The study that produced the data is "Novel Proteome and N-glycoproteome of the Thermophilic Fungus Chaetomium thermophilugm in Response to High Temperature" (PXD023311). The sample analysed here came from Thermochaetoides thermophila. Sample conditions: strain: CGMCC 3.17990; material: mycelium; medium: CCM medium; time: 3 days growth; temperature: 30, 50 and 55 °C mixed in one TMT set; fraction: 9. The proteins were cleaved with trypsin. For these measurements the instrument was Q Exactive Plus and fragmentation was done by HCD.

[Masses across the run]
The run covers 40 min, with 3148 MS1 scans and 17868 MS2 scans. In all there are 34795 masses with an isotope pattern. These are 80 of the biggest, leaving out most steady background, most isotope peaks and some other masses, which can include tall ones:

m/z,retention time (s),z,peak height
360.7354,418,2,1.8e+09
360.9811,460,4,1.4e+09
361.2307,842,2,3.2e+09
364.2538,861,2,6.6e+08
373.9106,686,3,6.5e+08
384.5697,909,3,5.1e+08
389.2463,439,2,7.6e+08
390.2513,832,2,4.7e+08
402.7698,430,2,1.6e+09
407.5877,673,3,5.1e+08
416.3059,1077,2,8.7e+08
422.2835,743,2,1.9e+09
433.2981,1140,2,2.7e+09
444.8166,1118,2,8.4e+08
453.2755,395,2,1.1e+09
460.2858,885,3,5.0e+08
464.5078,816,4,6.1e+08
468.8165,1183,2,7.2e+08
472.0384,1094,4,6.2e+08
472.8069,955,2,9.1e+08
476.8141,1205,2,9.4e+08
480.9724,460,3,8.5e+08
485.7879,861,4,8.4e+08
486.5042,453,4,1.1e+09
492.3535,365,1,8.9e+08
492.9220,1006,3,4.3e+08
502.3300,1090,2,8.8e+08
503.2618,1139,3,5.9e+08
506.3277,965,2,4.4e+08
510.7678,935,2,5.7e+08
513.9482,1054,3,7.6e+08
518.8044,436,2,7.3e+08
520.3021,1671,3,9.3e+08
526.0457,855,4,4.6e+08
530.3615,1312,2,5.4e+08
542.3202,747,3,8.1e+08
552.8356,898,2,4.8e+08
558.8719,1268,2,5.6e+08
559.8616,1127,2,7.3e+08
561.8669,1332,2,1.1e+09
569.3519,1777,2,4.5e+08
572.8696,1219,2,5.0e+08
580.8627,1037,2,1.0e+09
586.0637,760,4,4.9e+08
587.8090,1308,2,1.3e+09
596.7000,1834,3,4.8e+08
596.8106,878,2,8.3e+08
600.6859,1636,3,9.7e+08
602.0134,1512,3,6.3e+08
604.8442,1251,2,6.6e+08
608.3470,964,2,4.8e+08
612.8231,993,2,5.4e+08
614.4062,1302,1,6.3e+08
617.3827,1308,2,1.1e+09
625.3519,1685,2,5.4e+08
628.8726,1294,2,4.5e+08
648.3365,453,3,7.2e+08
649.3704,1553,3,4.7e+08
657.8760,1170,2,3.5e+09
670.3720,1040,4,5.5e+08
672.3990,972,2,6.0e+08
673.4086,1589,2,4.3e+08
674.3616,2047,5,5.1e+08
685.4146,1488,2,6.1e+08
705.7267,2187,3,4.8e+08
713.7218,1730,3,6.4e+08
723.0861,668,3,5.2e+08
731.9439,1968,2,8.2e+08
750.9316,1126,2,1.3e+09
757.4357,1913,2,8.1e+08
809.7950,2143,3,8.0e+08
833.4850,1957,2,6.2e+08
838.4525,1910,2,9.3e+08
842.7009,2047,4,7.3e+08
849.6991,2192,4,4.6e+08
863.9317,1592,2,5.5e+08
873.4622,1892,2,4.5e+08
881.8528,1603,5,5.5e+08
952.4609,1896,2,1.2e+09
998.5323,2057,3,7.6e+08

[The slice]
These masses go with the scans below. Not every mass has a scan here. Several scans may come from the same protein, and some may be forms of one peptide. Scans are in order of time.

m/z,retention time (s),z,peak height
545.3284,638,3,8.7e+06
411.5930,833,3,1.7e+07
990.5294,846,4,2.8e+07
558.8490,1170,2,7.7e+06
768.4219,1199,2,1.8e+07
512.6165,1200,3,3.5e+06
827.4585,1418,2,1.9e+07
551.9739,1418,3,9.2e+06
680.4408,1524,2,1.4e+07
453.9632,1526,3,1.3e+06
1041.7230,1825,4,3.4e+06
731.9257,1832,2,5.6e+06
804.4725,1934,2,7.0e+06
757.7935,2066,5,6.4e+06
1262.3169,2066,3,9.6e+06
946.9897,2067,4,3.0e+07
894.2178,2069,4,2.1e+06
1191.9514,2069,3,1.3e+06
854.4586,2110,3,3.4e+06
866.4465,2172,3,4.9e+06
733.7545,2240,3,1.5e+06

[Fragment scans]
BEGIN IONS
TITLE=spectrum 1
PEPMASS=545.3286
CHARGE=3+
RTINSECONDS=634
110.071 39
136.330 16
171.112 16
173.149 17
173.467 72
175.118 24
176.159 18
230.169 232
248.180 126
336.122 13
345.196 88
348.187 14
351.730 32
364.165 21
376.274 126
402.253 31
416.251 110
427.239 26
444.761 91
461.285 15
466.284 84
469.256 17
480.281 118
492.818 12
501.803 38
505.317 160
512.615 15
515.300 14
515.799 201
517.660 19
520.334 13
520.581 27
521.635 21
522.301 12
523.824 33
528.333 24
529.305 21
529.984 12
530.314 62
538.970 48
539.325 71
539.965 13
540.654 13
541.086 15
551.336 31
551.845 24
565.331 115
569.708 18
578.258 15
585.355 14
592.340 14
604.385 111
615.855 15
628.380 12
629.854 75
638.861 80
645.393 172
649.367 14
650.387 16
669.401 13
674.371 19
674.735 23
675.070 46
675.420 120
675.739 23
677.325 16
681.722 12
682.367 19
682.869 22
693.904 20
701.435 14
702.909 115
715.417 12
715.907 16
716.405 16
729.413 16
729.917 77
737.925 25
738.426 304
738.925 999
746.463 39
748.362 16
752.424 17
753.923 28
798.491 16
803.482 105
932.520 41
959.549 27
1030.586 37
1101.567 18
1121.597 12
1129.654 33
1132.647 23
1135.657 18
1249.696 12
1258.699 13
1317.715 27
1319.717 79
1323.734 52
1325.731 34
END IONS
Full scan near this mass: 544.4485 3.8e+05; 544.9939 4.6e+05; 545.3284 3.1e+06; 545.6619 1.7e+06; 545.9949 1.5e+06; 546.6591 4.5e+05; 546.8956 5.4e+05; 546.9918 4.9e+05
Ions assigned: y1+ (376.274); y2+ (505.317); y3+ (604.385); y4+ (675.420); y5+ (746.463); y6+ (803.482); y7+ (932.520); y8++ (645.393); b1+ (345.196); b2++ (351.730); b3++ (416.251); b4++ (444.761); b5+ (959.549); b5++ (480.281); b6+ (1030.586); b6++ (515.799); b7+ (1129.654); b7++ (565.331); b8+ (1258.699); b8++ (629.854); precursor-H2O+++ (539.325); tag ion (230.169)
Likeliest peptide: (+229.16)-DK(+229.16)EGAAVEK(+229.16)
Confidence in the match: secure, 99%

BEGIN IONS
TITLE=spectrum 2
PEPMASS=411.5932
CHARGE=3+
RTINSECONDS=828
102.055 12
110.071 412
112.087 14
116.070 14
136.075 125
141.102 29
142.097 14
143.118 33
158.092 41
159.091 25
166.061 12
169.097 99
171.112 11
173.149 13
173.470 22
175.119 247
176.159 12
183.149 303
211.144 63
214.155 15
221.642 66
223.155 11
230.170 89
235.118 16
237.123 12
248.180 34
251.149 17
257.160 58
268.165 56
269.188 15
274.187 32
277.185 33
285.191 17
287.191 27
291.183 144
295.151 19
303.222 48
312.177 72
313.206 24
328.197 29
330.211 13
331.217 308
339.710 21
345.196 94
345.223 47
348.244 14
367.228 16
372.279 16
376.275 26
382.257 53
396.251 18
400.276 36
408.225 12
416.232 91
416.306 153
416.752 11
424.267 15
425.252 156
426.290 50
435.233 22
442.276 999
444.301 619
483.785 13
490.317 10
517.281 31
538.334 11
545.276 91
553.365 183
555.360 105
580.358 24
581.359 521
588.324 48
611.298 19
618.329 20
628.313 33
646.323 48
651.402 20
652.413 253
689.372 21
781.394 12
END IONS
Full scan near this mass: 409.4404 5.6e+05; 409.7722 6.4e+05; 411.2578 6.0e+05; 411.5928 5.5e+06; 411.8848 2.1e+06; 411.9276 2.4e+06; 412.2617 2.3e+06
Ions assigned: y1+ (175.119); y2+ (274.187); y3+ (345.223); y4+ (442.276); y4++ (221.642); y5+ (555.360); y6+ (652.413); b1+ (331.217); b2+ (444.301); b3+ (581.359); b3++ (291.183); b4++ (339.710); b5++ (396.251); y1-NH3+ (158.092); y2-NH3+ (257.160); y3-NH3+ (328.197); y4-H2O+ (424.267); y4-NH3+ (425.252); y5-NH3+ (538.334); b2-H2O+ (426.290); a1+ (303.222); a2+ (416.306); a3+ (553.365); int(PA-CO) (141.102); int(AV-CO) (143.118); int(PA) (169.097); int(AV) (171.112); int(PL-CO) (183.149); int(PL) (211.144); int(IH-CO) (223.155); int(HP) (235.118); int(IH) (251.149); int(PAV) (268.165); immonium H (110.071); immonium R-NH3 (112.087); tag ion (230.170)
Likeliest peptide: (+229.16)-TIHPLPAVR
Confidence in the match: secure, 99%

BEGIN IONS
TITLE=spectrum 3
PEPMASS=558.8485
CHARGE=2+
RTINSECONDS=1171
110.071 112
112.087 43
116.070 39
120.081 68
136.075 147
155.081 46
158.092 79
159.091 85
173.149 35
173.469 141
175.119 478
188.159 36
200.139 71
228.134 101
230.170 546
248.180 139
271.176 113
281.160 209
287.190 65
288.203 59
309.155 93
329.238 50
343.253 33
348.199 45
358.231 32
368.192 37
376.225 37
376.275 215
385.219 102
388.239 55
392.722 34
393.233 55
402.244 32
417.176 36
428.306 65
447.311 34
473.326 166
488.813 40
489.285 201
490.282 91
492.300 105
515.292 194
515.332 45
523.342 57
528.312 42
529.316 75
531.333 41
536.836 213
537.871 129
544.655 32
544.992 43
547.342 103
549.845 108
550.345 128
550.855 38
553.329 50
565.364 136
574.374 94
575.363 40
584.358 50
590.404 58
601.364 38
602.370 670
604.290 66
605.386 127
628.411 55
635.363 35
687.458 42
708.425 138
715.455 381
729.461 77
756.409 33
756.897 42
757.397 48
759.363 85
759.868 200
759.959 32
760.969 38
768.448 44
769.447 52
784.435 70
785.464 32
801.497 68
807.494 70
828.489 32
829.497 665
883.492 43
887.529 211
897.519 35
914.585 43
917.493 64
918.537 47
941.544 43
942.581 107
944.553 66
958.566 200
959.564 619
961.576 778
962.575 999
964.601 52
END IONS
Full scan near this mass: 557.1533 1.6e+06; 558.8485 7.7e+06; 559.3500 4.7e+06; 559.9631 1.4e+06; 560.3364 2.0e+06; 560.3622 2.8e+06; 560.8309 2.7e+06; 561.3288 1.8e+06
Ions assigned: y1+ (175.119); y2+ (288.203); y3+ (402.244); y4+ (515.332); y5+ (628.411); y6+ (729.461); b1+ (287.190); b2+ (388.239); b3+ (489.285); b4+ (602.370); b5+ (715.455); b6+ (829.497); b7+ (942.581); y1-NH3+ (158.092); y2-NH3+ (271.176); y3-NH3+ (385.219); b4-H2O+ (584.358); a4+ (574.374); a5+ (687.458); a6+ (801.497); a7+ (914.585); precursor-H2O++ (549.845); immonium R-NH3 (112.087); tag ion (230.170); precursor-H2O++ 13C (550.345)
Likeliest peptide: (+229.16)-GTTLINIR
Confidence in the match: secure, 99%

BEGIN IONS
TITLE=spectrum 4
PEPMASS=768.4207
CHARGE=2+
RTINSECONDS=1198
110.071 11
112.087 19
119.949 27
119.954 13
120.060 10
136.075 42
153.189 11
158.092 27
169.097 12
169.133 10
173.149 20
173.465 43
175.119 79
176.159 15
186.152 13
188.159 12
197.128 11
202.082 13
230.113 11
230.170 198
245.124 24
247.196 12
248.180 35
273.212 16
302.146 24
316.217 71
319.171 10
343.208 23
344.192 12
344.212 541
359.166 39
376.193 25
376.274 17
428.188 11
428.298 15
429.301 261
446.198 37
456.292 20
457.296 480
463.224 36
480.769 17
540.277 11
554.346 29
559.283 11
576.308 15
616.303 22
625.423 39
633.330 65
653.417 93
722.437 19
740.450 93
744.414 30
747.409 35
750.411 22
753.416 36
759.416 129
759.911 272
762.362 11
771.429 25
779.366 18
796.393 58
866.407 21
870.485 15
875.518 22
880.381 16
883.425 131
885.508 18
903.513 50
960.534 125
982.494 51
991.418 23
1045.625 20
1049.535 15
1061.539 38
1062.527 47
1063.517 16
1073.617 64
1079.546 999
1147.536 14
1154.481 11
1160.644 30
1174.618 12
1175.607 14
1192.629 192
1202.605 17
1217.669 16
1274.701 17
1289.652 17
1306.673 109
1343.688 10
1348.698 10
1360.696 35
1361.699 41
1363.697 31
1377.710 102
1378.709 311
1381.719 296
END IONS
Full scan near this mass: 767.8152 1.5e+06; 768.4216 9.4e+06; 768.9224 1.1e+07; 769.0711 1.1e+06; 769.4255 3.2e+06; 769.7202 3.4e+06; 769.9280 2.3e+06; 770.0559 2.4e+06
Ions assigned: y1+ (175.119); y3+ (319.171); y4+ (376.193); y5+ (463.224); y6+ (576.308); y7+ (633.330); y8+ (796.393); y9+ (883.425); y10+ (982.494); y11+ (1079.546); y11++ (540.277); y12+ (1192.629); b1+ (344.212); b2+ (457.296); b3+ (554.346); b4+ (653.417); b5+ (740.450); b6+ (903.513); b7+ (960.534); b8+ (1073.617); b9+ (1160.644); b10+ (1217.669); b11+ (1274.701); y1-NH3+ (158.092); y2-NH3+ (245.124); y3-NH3+ (302.146); y4-NH3+ (359.166); y5-NH3+ (446.198); y6-NH3+ (559.283); y7-NH3+ (616.303); y8-NH3+ (779.366); y11-H2O+ (1061.539); y11-NH3+ (1062.527); y12-H2O+ (1174.618); y12-NH3+ (1175.607); b5-H2O+ (722.437); b6-H2O+ (885.508); a1+ (316.217); a2+ (429.301); a4+ (625.423); a6+ (875.518); a8+ (1045.625); precursor-H2O++ (759.416); precursor-NH3++ (759.911); int(PV-CO) (169.133); int(PV) (197.128); int(SGG) (202.082); immonium R-NH3 (112.087); immonium Y (136.075); tag ion (230.170)
Likeliest peptide: (+229.16)-NLPVSYGLSGGSR
Confidence in the match: secure, 99%

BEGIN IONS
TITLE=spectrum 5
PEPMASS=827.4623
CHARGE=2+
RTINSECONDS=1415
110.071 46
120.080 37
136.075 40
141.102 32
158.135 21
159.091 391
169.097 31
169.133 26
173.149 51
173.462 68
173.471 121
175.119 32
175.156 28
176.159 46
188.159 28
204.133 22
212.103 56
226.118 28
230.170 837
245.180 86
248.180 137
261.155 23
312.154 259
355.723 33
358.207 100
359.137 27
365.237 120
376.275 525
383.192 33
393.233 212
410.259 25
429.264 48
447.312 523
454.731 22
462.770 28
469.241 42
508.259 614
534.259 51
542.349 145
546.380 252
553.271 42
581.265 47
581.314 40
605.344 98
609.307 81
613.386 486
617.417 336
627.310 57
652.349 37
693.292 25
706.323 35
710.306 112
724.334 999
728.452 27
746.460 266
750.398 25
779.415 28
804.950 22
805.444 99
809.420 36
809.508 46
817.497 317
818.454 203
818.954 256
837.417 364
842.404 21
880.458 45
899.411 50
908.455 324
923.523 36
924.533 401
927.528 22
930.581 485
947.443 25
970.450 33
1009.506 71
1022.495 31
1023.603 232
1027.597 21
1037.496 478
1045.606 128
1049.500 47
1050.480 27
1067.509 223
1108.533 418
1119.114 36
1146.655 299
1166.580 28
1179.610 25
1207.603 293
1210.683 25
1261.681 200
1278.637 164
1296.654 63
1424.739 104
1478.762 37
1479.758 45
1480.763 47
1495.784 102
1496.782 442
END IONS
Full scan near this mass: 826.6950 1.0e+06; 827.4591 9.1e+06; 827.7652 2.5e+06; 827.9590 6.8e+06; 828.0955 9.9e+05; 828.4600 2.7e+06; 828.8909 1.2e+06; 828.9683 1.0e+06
Ions assigned: y1+ (376.275); y2+ (447.312); y3+ (546.380); y4+ (617.417); y5+ (746.460); y6+ (817.497); y7+ (930.581); y8+ (1045.606); y9+ (1146.655); y10+ (1261.681); b1+ (393.233); b2+ (508.259); b3+ (609.307); b4+ (724.334); b5+ (837.417); b6+ (908.455); b7+ (1037.496); b8+ (1108.533); b9+ (1207.603); b10+ (1278.637); y5-H2O+ (728.452); y8-H2O+ (1027.597); b4-H2O+ (706.323); a1+ (365.237); a3+ (581.314); a5+ (809.420); a6+ (880.458); a7+ (1009.506); a9+ (1179.610); precursor-H2O++ (818.454); immonium Y (136.075); tag ion (230.170); precursor-H2O++ 13C (818.954)
Likeliest peptide: (+229.16)-YDTDLAEAVAK(+229.16)
Confidence in the match: probable, 90%

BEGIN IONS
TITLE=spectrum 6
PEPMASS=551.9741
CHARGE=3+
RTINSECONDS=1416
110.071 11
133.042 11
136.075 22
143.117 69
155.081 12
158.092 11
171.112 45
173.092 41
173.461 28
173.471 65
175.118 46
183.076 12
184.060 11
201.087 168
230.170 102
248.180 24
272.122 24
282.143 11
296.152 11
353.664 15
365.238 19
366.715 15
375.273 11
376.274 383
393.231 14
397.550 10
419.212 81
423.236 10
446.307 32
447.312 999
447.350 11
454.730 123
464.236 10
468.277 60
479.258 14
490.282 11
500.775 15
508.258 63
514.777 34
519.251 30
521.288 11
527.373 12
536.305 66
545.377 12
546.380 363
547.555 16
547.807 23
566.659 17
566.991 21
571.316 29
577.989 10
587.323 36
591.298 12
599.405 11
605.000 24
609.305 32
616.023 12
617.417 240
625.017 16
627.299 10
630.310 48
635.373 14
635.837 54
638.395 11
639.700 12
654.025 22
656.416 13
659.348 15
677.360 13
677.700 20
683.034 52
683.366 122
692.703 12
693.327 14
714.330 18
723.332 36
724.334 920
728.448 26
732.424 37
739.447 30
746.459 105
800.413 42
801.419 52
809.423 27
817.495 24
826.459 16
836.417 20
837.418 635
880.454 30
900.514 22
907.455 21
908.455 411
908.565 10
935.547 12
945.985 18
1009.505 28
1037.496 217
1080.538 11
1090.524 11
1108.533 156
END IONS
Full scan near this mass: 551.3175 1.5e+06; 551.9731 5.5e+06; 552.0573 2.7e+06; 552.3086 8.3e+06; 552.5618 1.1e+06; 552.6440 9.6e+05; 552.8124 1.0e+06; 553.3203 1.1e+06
The same neutral mass as scan 5, in a different charge state and at about the same time. The peaks in common include that scan's b7+, b8+, y1+, y2+, y3+, y4+, y5+ and y6+.
Ions assigned: y1+ (376.274); y2+ (447.312); y3+ (546.380); y4+ (617.417); y5+ (746.459); y6+ (817.495); b1+ (393.231); b2+ (508.258); b3+ (609.305); b4+ (724.334); b5+ (837.418); b6+ (908.455); b7+ (1037.496); b8+ (1108.533); y4-H2O+ (599.405); y5-H2O+ (728.448); b3-H2O+ (591.298); b8-H2O+ (1090.524); a1+ (365.238); a5+ (809.423); a6+ (880.454); a7+ (1009.505); a8+ (1080.538); int(AV-CO) (143.117); int(AV) (171.112); int(AE-CO) (173.092); int(AE-H2O) (183.076); int(AE) (201.087); int(AEA) (272.122); immonium Y (136.075); tag ion (230.170)
Likeliest peptide: (+229.16)-YDTDLAEAVAK(+229.16)
Confidence in the match: secure, 99%

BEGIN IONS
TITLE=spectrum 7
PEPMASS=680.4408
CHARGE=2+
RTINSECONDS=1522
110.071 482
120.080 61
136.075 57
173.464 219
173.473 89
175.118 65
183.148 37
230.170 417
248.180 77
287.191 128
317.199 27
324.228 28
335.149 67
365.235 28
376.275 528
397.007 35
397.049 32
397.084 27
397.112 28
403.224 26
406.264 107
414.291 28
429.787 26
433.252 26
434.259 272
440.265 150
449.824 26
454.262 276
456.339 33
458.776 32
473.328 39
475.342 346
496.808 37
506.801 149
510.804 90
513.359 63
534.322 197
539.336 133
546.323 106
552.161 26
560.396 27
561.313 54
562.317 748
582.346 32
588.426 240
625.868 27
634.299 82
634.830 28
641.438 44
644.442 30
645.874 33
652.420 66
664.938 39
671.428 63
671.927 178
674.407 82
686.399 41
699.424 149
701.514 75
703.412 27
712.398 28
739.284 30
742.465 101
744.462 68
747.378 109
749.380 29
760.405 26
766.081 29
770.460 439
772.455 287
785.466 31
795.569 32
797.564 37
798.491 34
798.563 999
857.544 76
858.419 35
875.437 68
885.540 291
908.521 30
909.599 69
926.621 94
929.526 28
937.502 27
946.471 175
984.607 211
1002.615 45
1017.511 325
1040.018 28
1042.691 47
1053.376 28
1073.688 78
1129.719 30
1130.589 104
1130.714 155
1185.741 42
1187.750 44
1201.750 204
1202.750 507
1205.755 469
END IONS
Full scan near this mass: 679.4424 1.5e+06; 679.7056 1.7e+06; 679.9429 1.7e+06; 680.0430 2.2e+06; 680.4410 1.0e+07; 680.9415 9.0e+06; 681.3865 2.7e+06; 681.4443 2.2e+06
Ions assigned: y1+ (376.275); y2+ (475.342); y3+ (588.426); y4+ (701.514); y5+ (798.563); y6+ (926.621); y7+ (1073.688); b1+ (287.191); b2+ (434.259); b3+ (562.317); b5+ (772.455); b6+ (885.540); b7+ (984.607); y6-NH3+ (909.599); a2+ (406.264); a3+ (534.322); a5+ (744.462); a6+ (857.544); precursor-NH3++ (671.927); int(PII) (324.228); immonium F (120.080); tag ion (230.170)
Likeliest peptide: (+229.16)-GFQPIIVK(+229.16)
Confidence in the match: secure, 99%
Probably co-isolated: (+229.16)-ALVEGAHLAAQLGLEC(+57.02)R [z=3] - y1+ (175.118); y2+ (335.149); b2+ (414.291); b3+ (513.359); y5+ (634.299); b5+ (699.424); y6+ (747.378); b6+ (770.460); y7+ (875.437); y8+ (946.471); y9+ (1017.511); y10+ (1130.589)

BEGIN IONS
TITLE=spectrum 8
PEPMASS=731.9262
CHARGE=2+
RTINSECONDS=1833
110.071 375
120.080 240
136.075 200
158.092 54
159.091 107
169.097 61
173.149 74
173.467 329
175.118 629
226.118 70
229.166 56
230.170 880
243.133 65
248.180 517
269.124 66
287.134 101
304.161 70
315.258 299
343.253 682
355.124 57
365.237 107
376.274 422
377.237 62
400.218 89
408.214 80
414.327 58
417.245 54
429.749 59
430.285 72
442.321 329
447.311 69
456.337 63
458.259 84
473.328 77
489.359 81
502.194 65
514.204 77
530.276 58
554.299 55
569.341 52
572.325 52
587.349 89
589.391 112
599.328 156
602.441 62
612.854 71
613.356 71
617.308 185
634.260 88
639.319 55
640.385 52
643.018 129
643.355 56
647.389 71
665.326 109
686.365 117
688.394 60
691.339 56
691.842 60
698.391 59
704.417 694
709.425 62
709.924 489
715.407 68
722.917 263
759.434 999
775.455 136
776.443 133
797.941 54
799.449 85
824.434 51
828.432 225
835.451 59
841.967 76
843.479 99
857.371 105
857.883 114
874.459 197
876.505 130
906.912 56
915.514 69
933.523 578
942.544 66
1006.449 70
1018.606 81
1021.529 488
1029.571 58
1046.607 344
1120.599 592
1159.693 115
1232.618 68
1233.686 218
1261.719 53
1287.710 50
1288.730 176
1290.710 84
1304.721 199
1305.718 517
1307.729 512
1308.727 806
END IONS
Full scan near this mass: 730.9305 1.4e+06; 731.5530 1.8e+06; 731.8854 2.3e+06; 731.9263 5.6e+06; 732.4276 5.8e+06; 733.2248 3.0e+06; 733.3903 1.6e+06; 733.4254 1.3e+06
Ions assigned: y1+ (175.118); y2+ (304.161); y3+ (417.245); y5+ (587.349); y6+ (688.394); y7+ (759.434); y8+ (874.459); y9+ (1021.529); y10+ (1120.599); b1+ (343.253); b2+ (442.321); b3+ (589.391); b4+ (704.417); b5+ (775.455); b6+ (876.505); b7+ (933.523); b8+ (1046.607); b9+ (1159.693); b10+ (1288.730); y1-NH3+ (158.092); y2-NH3+ (287.134); y3-NH3+ (400.218); y5-H2O+ (569.341); b7-H2O+ (915.514); a1+ (315.258); a2+ (414.327); a8+ (1018.606); precursor-H2O++ (722.917); int(IE) (243.133); immonium F (120.080); tag ion (230.170)
Likeliest peptide: (+229.16)-LVFDATGIIER
Confidence in the match: secure, 99%

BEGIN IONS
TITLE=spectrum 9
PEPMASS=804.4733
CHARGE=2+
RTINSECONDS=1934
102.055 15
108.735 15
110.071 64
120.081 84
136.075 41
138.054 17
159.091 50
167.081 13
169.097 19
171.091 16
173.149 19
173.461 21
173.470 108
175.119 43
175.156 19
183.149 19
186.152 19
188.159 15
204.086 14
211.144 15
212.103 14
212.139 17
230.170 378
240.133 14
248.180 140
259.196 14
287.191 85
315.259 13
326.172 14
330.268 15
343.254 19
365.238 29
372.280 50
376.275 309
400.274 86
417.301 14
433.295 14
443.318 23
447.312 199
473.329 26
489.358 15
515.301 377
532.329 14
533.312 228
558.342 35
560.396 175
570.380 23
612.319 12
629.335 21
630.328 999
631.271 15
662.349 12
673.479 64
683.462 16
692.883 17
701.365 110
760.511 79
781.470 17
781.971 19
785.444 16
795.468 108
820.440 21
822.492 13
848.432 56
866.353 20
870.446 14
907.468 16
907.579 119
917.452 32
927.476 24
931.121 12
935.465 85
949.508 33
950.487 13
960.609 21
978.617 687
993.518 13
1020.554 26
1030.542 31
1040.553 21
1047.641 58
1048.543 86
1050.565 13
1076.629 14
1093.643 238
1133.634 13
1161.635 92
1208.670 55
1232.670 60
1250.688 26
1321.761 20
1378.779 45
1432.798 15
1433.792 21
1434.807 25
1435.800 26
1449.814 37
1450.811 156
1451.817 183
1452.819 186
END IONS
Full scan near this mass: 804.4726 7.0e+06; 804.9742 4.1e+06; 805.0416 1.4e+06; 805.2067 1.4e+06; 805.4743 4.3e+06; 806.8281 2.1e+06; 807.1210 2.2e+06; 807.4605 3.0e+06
Ions assigned: y1+ (376.275); y2+ (447.312); y3+ (560.396); y4+ (673.479); y5+ (760.511); y6+ (907.579); y7+ (978.617); y8+ (1093.643); y9+ (1208.670); y10+ (1321.761); b1+ (287.191); b2+ (400.274); b3+ (515.301); b4+ (630.328); b5+ (701.365); b6+ (848.432); b7+ (935.465); b8+ (1048.543); b9+ (1161.635); b10+ (1232.670); y7-H2O+ (960.609); b4-H2O+ (612.319); b7-H2O+ (917.452); b8-H2O+ (1030.542); a1+ (259.196); a2+ (372.280); a6+ (820.440); a7+ (907.468); a8+ (1020.554); a9+ (1133.634); precursor-H2O++ (795.468); immonium F (120.081); tag ion (230.170)
Likeliest peptide: (+229.16)-GLDN(+0.98)AFSILAK(+229.16)
Confidence in the match: secure, 99%

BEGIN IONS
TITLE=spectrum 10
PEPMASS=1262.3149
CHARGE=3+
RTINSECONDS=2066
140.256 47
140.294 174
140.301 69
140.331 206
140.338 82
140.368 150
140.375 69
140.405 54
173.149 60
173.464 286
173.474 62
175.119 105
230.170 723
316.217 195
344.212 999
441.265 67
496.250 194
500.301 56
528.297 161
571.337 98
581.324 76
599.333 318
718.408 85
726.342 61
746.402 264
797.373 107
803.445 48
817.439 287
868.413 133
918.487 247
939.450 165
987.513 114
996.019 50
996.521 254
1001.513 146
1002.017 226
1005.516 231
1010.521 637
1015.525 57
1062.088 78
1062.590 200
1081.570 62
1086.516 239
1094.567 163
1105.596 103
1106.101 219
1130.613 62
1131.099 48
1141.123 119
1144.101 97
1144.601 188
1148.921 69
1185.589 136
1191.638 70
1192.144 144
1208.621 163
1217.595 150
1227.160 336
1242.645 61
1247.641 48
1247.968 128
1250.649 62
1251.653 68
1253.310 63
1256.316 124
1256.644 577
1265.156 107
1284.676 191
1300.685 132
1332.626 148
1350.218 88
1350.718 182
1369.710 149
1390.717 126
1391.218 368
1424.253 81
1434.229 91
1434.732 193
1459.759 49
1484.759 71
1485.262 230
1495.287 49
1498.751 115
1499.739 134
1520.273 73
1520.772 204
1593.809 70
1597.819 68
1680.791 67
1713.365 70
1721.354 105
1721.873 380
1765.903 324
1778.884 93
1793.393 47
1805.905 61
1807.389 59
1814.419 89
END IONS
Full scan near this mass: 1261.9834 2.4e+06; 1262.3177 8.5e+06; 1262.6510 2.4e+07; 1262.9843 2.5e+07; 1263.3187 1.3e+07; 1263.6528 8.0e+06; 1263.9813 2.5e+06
Ions assigned: y1+ (175.119); y4+ (496.250); y6+ (726.342); y7+ (797.373); y8+ (868.413); y9+ (939.450); y10+ (1086.516); y11+ (1185.589); y13+ (1369.710); y14+ (1498.751); y15+ (1597.819); y17+ (1765.903); y18++ (1062.088); y19++ (1105.596); y20++ (1141.123); y21++ (1191.638); y22++ (1227.160); y23++ (1284.676); y25++ (1390.717); y26++ (1434.229); y27++ (1484.759); y28++ (1520.273); y29++ (1593.809); y32++ (1721.354); b1+ (344.212); b2+ (441.265); b3+ (528.297); b4+ (599.333); b5+ (746.402); b6+ (817.439); b7+ (918.487); b8+ (1005.516); b10+ (1217.595); b11+ (1332.626); b16++ (1010.521); b18++ (1094.567); b19++ (1144.101); b20++ (1208.621); b21++ (1265.156); b22++ (1300.685); b23++ (1350.218); b32++ (1805.905); b4-H2O+ (581.324); b8-H2O+ (987.513); b16-H2O++ (1001.513); b16-NH3++ (1002.017); a1+ (316.217); a3+ (500.301); a4+ (571.337); a5+ (718.408); precursor-H2O+++ (1256.316); tag ion (230.170); y19++ 13C (1106.101); b19++ 13C (1144.601); y21++ 13C (1192.144); b23++ 13C (1350.718); y25++ 13C (1391.218); y26++ 13C (1434.732); y27++ 13C (1485.262); y28++ 13C (1520.772)
Likeliest peptide: (+229.16)-NPSAFATSPDDATASK(+229.16)PAVELAVFAAATESFSR
Confidence in the match: secure, 99%

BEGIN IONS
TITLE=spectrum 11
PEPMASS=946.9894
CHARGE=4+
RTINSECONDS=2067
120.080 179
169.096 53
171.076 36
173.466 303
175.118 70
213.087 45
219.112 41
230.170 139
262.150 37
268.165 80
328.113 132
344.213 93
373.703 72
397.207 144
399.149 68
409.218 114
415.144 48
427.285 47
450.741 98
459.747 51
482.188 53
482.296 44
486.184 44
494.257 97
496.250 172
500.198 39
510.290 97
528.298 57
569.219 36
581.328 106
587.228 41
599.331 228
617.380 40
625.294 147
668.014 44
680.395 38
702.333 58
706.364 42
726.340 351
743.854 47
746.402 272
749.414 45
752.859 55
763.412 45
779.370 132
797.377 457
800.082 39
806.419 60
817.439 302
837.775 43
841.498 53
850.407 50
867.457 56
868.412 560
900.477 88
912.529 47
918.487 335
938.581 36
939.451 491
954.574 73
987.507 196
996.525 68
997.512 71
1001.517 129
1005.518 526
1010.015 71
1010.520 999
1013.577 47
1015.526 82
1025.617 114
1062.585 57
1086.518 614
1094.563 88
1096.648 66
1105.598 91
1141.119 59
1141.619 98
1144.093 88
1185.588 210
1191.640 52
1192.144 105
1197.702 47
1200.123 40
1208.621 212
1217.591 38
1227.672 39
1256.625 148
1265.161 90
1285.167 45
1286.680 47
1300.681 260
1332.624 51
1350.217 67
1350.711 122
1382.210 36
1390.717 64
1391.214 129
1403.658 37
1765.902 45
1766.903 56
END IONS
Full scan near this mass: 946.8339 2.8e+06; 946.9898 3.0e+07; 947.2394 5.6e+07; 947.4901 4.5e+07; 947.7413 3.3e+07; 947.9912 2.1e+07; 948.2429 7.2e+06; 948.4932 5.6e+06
The same neutral mass as scan 10, at another charge and at about the same time. The peaks in common include scan 10's y9+, y10+, y11+, y17+, y19++, y20++, y21++ and y25++.
Ions assigned: y1+ (175.118); y2+ (262.150); y3+ (409.218); y4+ (496.250); y5+ (625.294); y6+ (726.340); y7+ (797.377); y8+ (868.412); y9+ (939.451); y10+ (1086.518); y11+ (1185.588); y12+ (1256.625); y17+ (1765.902); y19++ (1105.598); y20++ (1141.119); y21++ (1191.640); y25++ (1390.717); b1+ (344.213); b3+ (528.298); b4+ (599.331); b5+ (746.402); b6+ (817.439); b7+ (918.487); b8+ (1005.518); b10+ (1217.591); b11+ (1332.624); b12+ (1403.658); b16++ (1010.520); b18++ (1094.563); b19++ (1144.093); b20++ (1208.621); b21++ (1265.161); b22++ (1300.681); b23++ (1350.217); y7-H2O+ (779.370); y8-H2O+ (850.407); y25-NH3++ (1382.210); b3-H2O+ (510.290); b4-H2O+ (581.328); b7-H2O+ (900.477); b8-H2O+ (987.507); b16-H2O++ (1001.517); int(PA) (169.096); int(PD) (213.087); int(AF) (219.112); int(PAV) (268.165); int(PDD) (328.113); int(PAVE) (397.207); int(PDDA) (399.149); int(SPDD) (415.144); int(PDDAT) (500.198); int(TASK(+229.16)) (617.380); immonium F (120.080); tag ion (230.170); y20++ 13C (1141.619); y21++ 13C (1192.144); b23++ 13C (1350.711); y25++ 13C (1391.214); y17+ 13C (1766.903)
Likeliest peptide: (+229.16)-NPSAFATSPDDATASK(+229.16)PAVELAVFAAATESFSR
Confidence in the match: secure, 99%

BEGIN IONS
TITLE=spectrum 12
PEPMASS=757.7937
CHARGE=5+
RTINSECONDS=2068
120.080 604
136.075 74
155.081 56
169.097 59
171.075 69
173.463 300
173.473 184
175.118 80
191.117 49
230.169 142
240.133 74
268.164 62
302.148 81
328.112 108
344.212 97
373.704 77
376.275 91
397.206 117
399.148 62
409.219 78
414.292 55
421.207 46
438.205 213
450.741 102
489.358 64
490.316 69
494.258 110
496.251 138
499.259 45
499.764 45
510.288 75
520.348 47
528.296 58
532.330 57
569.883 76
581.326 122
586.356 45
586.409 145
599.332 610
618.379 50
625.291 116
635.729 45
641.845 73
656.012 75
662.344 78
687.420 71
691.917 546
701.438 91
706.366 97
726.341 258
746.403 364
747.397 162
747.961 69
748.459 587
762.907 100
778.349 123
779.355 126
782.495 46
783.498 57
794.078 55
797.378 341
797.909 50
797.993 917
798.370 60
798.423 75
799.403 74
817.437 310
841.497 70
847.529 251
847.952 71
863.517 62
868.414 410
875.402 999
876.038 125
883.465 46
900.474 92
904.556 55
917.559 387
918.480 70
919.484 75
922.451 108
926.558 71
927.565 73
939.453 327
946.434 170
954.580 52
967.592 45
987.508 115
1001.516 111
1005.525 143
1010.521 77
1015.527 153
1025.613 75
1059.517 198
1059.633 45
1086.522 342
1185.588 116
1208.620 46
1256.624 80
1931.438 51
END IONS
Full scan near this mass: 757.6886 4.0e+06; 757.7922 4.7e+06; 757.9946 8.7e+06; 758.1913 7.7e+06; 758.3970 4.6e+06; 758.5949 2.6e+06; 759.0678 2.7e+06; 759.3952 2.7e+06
Same neutral mass as scan 11, in a different charge state and at about the same time. Shared peaks include that scan's y5+, y6+, y7+, y8+, y9+, y10+, y11+ and y12+.
Ions assigned: y1+ (175.118); y3+ (409.219); y4+ (496.251); y5+ (625.291); y6+ (726.341); y7+ (797.378); y8+ (868.414); y9+ (939.453); y10+ (1086.522); y11+ (1185.588); y12+ (1256.624); y17++ (883.465); b1+ (344.212); b3+ (528.296); b4+ (599.332); b5+ (746.403); b6+ (817.437); b7+ (918.480); b8+ (1005.525); b16++ (1010.521); b20++ (1208.620); b3-H2O+ (510.288); b4-H2O+ (581.326); b7-H2O+ (900.474); b8-H2O+ (987.508); b16-H2O++ (1001.516); int(PAV) (268.164); int(PDD) (328.112); int(PAVE) (397.206); int(PDDA) (399.148); immonium F (120.080); tag ion (230.169); b7+ 13C (919.484)
Likeliest peptide: (+229.16)-NPSAFATSPDDATASK(+229.16)PAVELAVFAAATESFSR
Confidence in the match: secure, 99%

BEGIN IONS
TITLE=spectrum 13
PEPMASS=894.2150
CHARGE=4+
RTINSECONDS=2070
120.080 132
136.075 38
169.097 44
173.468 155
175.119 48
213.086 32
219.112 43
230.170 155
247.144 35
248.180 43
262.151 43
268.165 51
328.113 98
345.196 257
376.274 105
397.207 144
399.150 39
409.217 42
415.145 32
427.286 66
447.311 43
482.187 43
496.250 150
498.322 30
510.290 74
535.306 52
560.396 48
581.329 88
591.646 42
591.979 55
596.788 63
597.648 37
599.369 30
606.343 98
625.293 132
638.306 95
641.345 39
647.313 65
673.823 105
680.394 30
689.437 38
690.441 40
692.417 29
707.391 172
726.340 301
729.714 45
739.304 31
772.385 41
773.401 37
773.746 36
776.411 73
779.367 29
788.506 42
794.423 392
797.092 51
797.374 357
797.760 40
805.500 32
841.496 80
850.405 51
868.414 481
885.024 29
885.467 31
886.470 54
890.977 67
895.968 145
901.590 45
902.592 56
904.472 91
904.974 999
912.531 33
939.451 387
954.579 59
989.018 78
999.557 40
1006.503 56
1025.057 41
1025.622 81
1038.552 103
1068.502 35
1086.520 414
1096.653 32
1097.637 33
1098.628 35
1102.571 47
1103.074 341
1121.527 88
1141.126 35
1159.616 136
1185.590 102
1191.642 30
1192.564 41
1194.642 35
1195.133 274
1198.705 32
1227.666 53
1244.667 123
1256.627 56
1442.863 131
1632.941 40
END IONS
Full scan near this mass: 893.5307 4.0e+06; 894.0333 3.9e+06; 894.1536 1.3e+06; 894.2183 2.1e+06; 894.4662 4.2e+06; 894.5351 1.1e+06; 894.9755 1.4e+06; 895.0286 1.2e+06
Relative to scan 10, this peptide measures about 211.09 Da lighter. The peaks in common include scan 10's y6+, y7+, y8+, y9+, y10+, y11+, y20++ and y21++. Shifted by that mass: that scan's b5+ to 535.306 (b3+ here), b6+ to 606.343 (b4+ here), b7+ to 707.391 (b5+ here), b8+ to 794.423 (b6+ here), b10+ to 1006.503 (b8+ here).
Ions assigned: y1+ (175.119); y2+ (262.151); y3+ (409.217); y4+ (496.250); y5+ (625.293); y6+ (726.340); y7+ (797.374); y8+ (868.414); y9+ (939.451); y10+ (1086.520); y11+ (1185.590); y12+ (1256.627); y20++ (1141.126); y21++ (1191.642); b3+ (535.306); b4+ (606.343); b5+ (707.391); b6+ (794.423); b8+ (1006.503); b9+ (1121.527); b10+ (1192.564); b14++ (904.974); b16++ (989.018); b17++ (1038.552); b18++ (1103.074); b19++ (1159.616); b20++ (1195.133); b21++ (1244.667); y7-H2O+ (779.367); y8-H2O+ (850.405); y10-H2O+ (1068.502); b6-H2O+ (776.411); b14-H2O++ (895.968); int(PA) (169.097); int(PD) (213.086); int(AF) (219.112); int(VF) (247.144); int(PAV) (268.165); int(PDD) (328.113); int(PAVE) (397.207); int(PDDA) (399.150); int(SPDD) (415.145); int(PAVEL) (510.290); int(PAVELA) (581.329); immonium F (120.080); tag ion (230.170)
Likeliest peptide: (+229.16)-SAFATSPDDATASK(+229.16)PAVELAVFAAATESFSR
Confidence in the match: secure, 99%

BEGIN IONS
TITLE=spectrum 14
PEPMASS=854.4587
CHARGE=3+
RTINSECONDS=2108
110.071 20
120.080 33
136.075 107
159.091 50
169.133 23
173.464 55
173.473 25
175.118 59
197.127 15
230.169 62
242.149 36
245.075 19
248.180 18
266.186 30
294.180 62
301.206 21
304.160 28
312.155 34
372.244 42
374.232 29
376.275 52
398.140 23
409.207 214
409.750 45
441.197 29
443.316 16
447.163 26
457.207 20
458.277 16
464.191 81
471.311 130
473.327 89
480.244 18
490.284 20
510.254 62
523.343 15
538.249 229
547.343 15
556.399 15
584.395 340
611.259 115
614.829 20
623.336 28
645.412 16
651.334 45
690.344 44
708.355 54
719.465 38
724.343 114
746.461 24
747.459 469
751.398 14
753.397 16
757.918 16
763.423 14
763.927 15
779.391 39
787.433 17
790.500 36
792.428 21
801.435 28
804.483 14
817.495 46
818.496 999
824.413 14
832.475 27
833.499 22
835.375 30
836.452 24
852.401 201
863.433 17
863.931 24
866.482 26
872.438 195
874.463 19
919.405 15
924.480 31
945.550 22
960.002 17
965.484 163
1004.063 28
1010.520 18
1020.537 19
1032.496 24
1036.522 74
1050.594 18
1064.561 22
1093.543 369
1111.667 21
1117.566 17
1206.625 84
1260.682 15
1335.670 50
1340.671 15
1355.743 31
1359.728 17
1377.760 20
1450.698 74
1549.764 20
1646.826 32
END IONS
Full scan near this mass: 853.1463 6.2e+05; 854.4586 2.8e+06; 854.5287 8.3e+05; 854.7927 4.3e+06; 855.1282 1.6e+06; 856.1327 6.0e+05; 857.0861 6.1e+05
Ions assigned: y1+ (175.118); y2+ (304.160); y3+ (464.191); y4+ (611.259); y5+ (724.343); y6+ (852.401); y7+ (965.484); y8+ (1036.522); y9+ (1093.543); y10+ (1206.625); y11+ (1335.670); y12+ (1450.698); y13+ (1549.764); y14+ (1646.826); y15++ (872.438); b1+ (301.206); b2+ (372.244); b3+ (471.311); b4+ (584.395); b5+ (747.459); b6+ (818.496); b9+ (1111.667); b11+ (1355.743); y3-NH3+ (447.163); y6-NH3+ (835.375); y8-NH3++ (510.254); y15-H2O++ (863.433); y15-NH3++ (863.931); a3+ (443.316); a4+ (556.399); a5+ (719.465); a6+ (790.500); int(PV-CO) (169.133); int(PV) (197.127); int(LQ) (242.149); int(DE) (245.075); int(PPV) (294.180); int(PVD) (312.155); int(PPVD) (409.207); int(PVDE) (441.197); int(PPVDE) (538.249); int(PPVDEL) (651.334); immonium F (120.080); immonium Y (136.075); tag ion (230.169)
Likeliest peptide: (+229.16)-AAVLYAPPVDELGALQLFC(+57.02)ER
Confidence in the match: secure, 99%

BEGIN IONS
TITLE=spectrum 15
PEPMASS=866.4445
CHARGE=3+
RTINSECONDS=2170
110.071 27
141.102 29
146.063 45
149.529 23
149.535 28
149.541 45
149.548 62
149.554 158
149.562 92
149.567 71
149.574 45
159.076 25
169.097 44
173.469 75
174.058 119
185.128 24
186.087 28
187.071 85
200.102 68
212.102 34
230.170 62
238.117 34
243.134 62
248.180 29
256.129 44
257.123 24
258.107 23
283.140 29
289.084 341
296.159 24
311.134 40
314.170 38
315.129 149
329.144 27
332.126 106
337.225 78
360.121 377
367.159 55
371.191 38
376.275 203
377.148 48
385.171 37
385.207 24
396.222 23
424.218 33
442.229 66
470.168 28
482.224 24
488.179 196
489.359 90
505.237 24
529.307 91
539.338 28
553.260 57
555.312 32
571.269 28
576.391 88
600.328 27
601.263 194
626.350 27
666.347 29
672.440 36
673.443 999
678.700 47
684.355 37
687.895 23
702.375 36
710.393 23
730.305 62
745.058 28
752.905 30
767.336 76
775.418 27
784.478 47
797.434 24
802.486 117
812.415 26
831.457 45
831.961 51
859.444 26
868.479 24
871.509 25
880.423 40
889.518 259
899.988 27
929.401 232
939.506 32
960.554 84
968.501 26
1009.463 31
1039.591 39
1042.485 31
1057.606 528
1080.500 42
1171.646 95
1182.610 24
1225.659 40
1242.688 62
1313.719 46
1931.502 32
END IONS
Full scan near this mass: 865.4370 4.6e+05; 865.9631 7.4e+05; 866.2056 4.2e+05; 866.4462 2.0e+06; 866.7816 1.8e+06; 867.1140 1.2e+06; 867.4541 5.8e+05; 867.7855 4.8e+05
Ions assigned: y1+ (376.275); y2+ (489.359); y3+ (576.391); y4+ (673.443); y4++ (337.225); y5+ (802.486); y6+ (889.518); y7+ (960.554); y8+ (1057.606); y8++ (529.307); y9+ (1171.646); y10+ (1242.688); y11+ (1313.719); b1+ (174.058); b2+ (289.084); b3+ (360.121); b4+ (488.179); b5+ (601.263); b6+ (730.305); b8+ (929.401); b9+ (1042.485); y5-H2O+ (784.478); y6-H2O+ (871.509); y8-H2O+ (1039.591); y10-NH3+ (1225.659); b4-H2O+ (470.168); a1+ (146.063); a3+ (332.126); int(PA-CO) (141.102); int(AS) (159.076); int(PA) (169.097); int(AI) (185.128); int(AN) (186.087); int(DA) (187.071); int(AQ) (200.102); int(NP) (212.102); int(PAS-H2O) (238.117); int(IE) (243.134); int(PAS) (256.129); int(AAN) (257.123); int(EQ) (258.107); int(ANP) (283.140); int(AIE-H2O) (296.159); int(EQA-H2O) (311.134); int(AIE) (314.170); int(DAQ) (315.129); int(EQA) (329.144); int(QIE) (371.191); int(PASE) (385.171); int(EIAA) (385.207); int(AQIE) (442.229); int(PASEP) (482.224); tag ion (230.170)
Likeliest peptide: (+42.01)-MDAQIEQAIEIAANPASEPSLK(+229.16)
Confidence in the match: secure, 99%

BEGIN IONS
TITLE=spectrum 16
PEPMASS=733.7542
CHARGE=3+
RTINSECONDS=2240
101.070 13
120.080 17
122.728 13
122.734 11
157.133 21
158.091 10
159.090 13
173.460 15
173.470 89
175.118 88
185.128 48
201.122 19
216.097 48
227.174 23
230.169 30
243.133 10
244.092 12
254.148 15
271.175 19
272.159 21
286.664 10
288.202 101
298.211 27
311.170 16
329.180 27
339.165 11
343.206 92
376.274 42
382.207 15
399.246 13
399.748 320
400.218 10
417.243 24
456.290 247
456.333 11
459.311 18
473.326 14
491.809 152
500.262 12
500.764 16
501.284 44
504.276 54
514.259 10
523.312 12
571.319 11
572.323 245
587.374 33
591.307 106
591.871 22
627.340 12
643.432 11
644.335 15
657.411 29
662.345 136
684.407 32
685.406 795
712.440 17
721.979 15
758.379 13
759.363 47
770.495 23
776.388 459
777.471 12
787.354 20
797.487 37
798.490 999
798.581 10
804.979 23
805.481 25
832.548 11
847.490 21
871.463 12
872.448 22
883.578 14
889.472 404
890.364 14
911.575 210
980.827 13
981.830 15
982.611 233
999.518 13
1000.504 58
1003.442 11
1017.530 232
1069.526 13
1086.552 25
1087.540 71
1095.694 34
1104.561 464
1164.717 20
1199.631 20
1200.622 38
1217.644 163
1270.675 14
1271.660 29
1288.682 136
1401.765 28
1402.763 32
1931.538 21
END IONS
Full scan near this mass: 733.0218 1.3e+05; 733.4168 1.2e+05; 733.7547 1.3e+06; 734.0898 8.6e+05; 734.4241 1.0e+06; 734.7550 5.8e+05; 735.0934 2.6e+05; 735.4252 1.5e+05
Ions assigned: y1+ (175.118); y2+ (288.202); y3+ (417.243); y4+ (504.276); y5+ (591.307); y6+ (662.345); y7+ (776.388); y8+ (889.472); y9+ (1017.530); y10+ (1104.561); y11+ (1217.644); y12+ (1288.682); y13+ (1401.765); b3+ (501.284); b4+ (572.323); b5+ (685.406); b6+ (798.490); b7+ (911.575); b8+ (982.611); b9+ (1095.694); y1-NH3+ (158.091); y2-NH3+ (271.175); y3-NH3+ (400.218); y6-H2O+ (644.335); y7-H2O+ (758.379); y7-NH3+ (759.363); y8-H2O+ (871.463); y8-NH3+ (872.448); y9-H2O+ (999.518); y9-NH3+ (1000.504); y9-H2O++ (500.262); y10-H2O+ (1086.552); y10-NH3+ (1087.540); y11-H2O+ (1199.631); y11-NH3+ (1200.622); y12-H2O+ (1270.675); y12-NH3+ (1271.660); b10-H2O+ (1164.717); a5+ (657.411); a6+ (770.495); a7+ (883.578); int(AI-CO) (157.133); int(AI) (185.128); int(LS) (201.122); int(SQ) (216.097); int(IL) (227.174); int(EI) (243.133); int(ALS-H2O) (254.148); int(ALS) (272.159); int(AIL) (298.211); int(LSQ-H2O) (311.170); int(LSQ) (329.180); immonium Q (101.070); tag ion (230.169); y13+ 13C (1402.763)
Likeliest peptide: (+229.16)-AAEAILIALSQLNASSEIR
Confidence in the match: secure, 99%

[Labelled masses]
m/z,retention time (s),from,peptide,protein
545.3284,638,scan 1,(+229.16)-DK(+229.16)EGAAVEK(+229.16),Exportin-T (G0SHK4)
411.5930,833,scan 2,(+229.16)-TIHPLPAVR,POM152
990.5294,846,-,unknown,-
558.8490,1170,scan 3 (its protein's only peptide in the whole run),(+229.16)-GTTLINIR,RNA polymerase II transcriptional coactivator-like protein (G0SDB3) (rests on one peptide)
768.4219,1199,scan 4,(+229.16)-NLPVSYGLSGGSR,POM152
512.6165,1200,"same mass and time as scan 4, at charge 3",(+229.16)-NLPVSYGLSGGSR,POM152
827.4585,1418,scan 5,(+229.16)-YDTDLAEAVAK(+229.16),Exportin-T (G0SHK4)
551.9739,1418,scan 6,(+229.16)-YDTDLAEAVAK(+229.16),Exportin-T (G0SHK4)
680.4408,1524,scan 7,(+229.16)-GFQPIIVK(+229.16),POM152
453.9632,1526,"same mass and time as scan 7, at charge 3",(+229.16)-GFQPIIVK(+229.16),POM152
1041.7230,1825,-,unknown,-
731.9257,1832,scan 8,(+229.16)-LVFDATGIIER,A-kinase anchor protein 7-like phosphoesterase domain-containing protein (G0S1I4)
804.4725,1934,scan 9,(+229.16)-GLDN(+0.98)AFSILAK(+229.16),hydroxymethylglutaryl-CoA lyase (G0S221)
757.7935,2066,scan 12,(+229.16)-NPSAFATSPDDATASK(+229.16)PAVELAVFAAATESFSR,hydroxymethylglutaryl-CoA lyase (G0S221)
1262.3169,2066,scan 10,(+229.16)-NPSAFATSPDDATASK(+229.16)PAVELAVFAAATESFSR,hydroxymethylglutaryl-CoA lyase (G0S221)
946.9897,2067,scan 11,(+229.16)-NPSAFATSPDDATASK(+229.16)PAVELAVFAAATESFSR,hydroxymethylglutaryl-CoA lyase (G0S221)
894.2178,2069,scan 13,(+229.16)-SAFATSPDDATASK(+229.16)PAVELAVFAAATESFSR,hydroxymethylglutaryl-CoA lyase (G0S221)
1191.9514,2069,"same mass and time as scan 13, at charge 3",(+229.16)-SAFATSPDDATASK(+229.16)PAVELAVFAAATESFSR,hydroxymethylglutaryl-CoA lyase (G0S221)
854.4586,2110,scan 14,(+229.16)-AAVLYAPPVDELGALQLFC(+57.02)ER,A-kinase anchor protein 7-like phosphoesterase domain-containing protein (G0S1I4)
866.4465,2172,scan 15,(+42.01)-MDAQIEQAIEIAANPASEPSLK(+229.16),Exportin-T (G0SHK4)
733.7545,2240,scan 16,(+229.16)-AAEAILIALSQLNASSEIR,Exportin-T (G0SHK4)

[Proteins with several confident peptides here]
- Scans 1, 5, 6, 15 and 16: 4 peptides of Exportin-T (CTHT_0070330, G0SHK4, Chaetomium thermophilum). These scans cover residues 1-22, 305-315, 725-733 and 750-768 of its 1054 residues.
- Scans 2, 4 and 7: 3 peptides of Nucleoporin POM152 (POM152, G0SB44, Chaetomium thermophilum). These scans cover residues 473-485, 958-965 and 1158-1166 of its 1270 residues.
- Scans 8 and 14: 2 peptides of A-kinase anchor protein 7-like phosphoesterase domain-containing protein (CTHT_0013710, G0S1I4, Chaetomium thermophilum). These scans cover residues 233-253 and 320-330 of its 373 residues.
- Scans 9, 10, 11, 12 and 13: 3 peptides of hydroxymethylglutaryl-CoA lyase (CTHT_0015700, G0S221, Chaetomium thermophilum). These scans cover residues 149-192 of its 398 residues.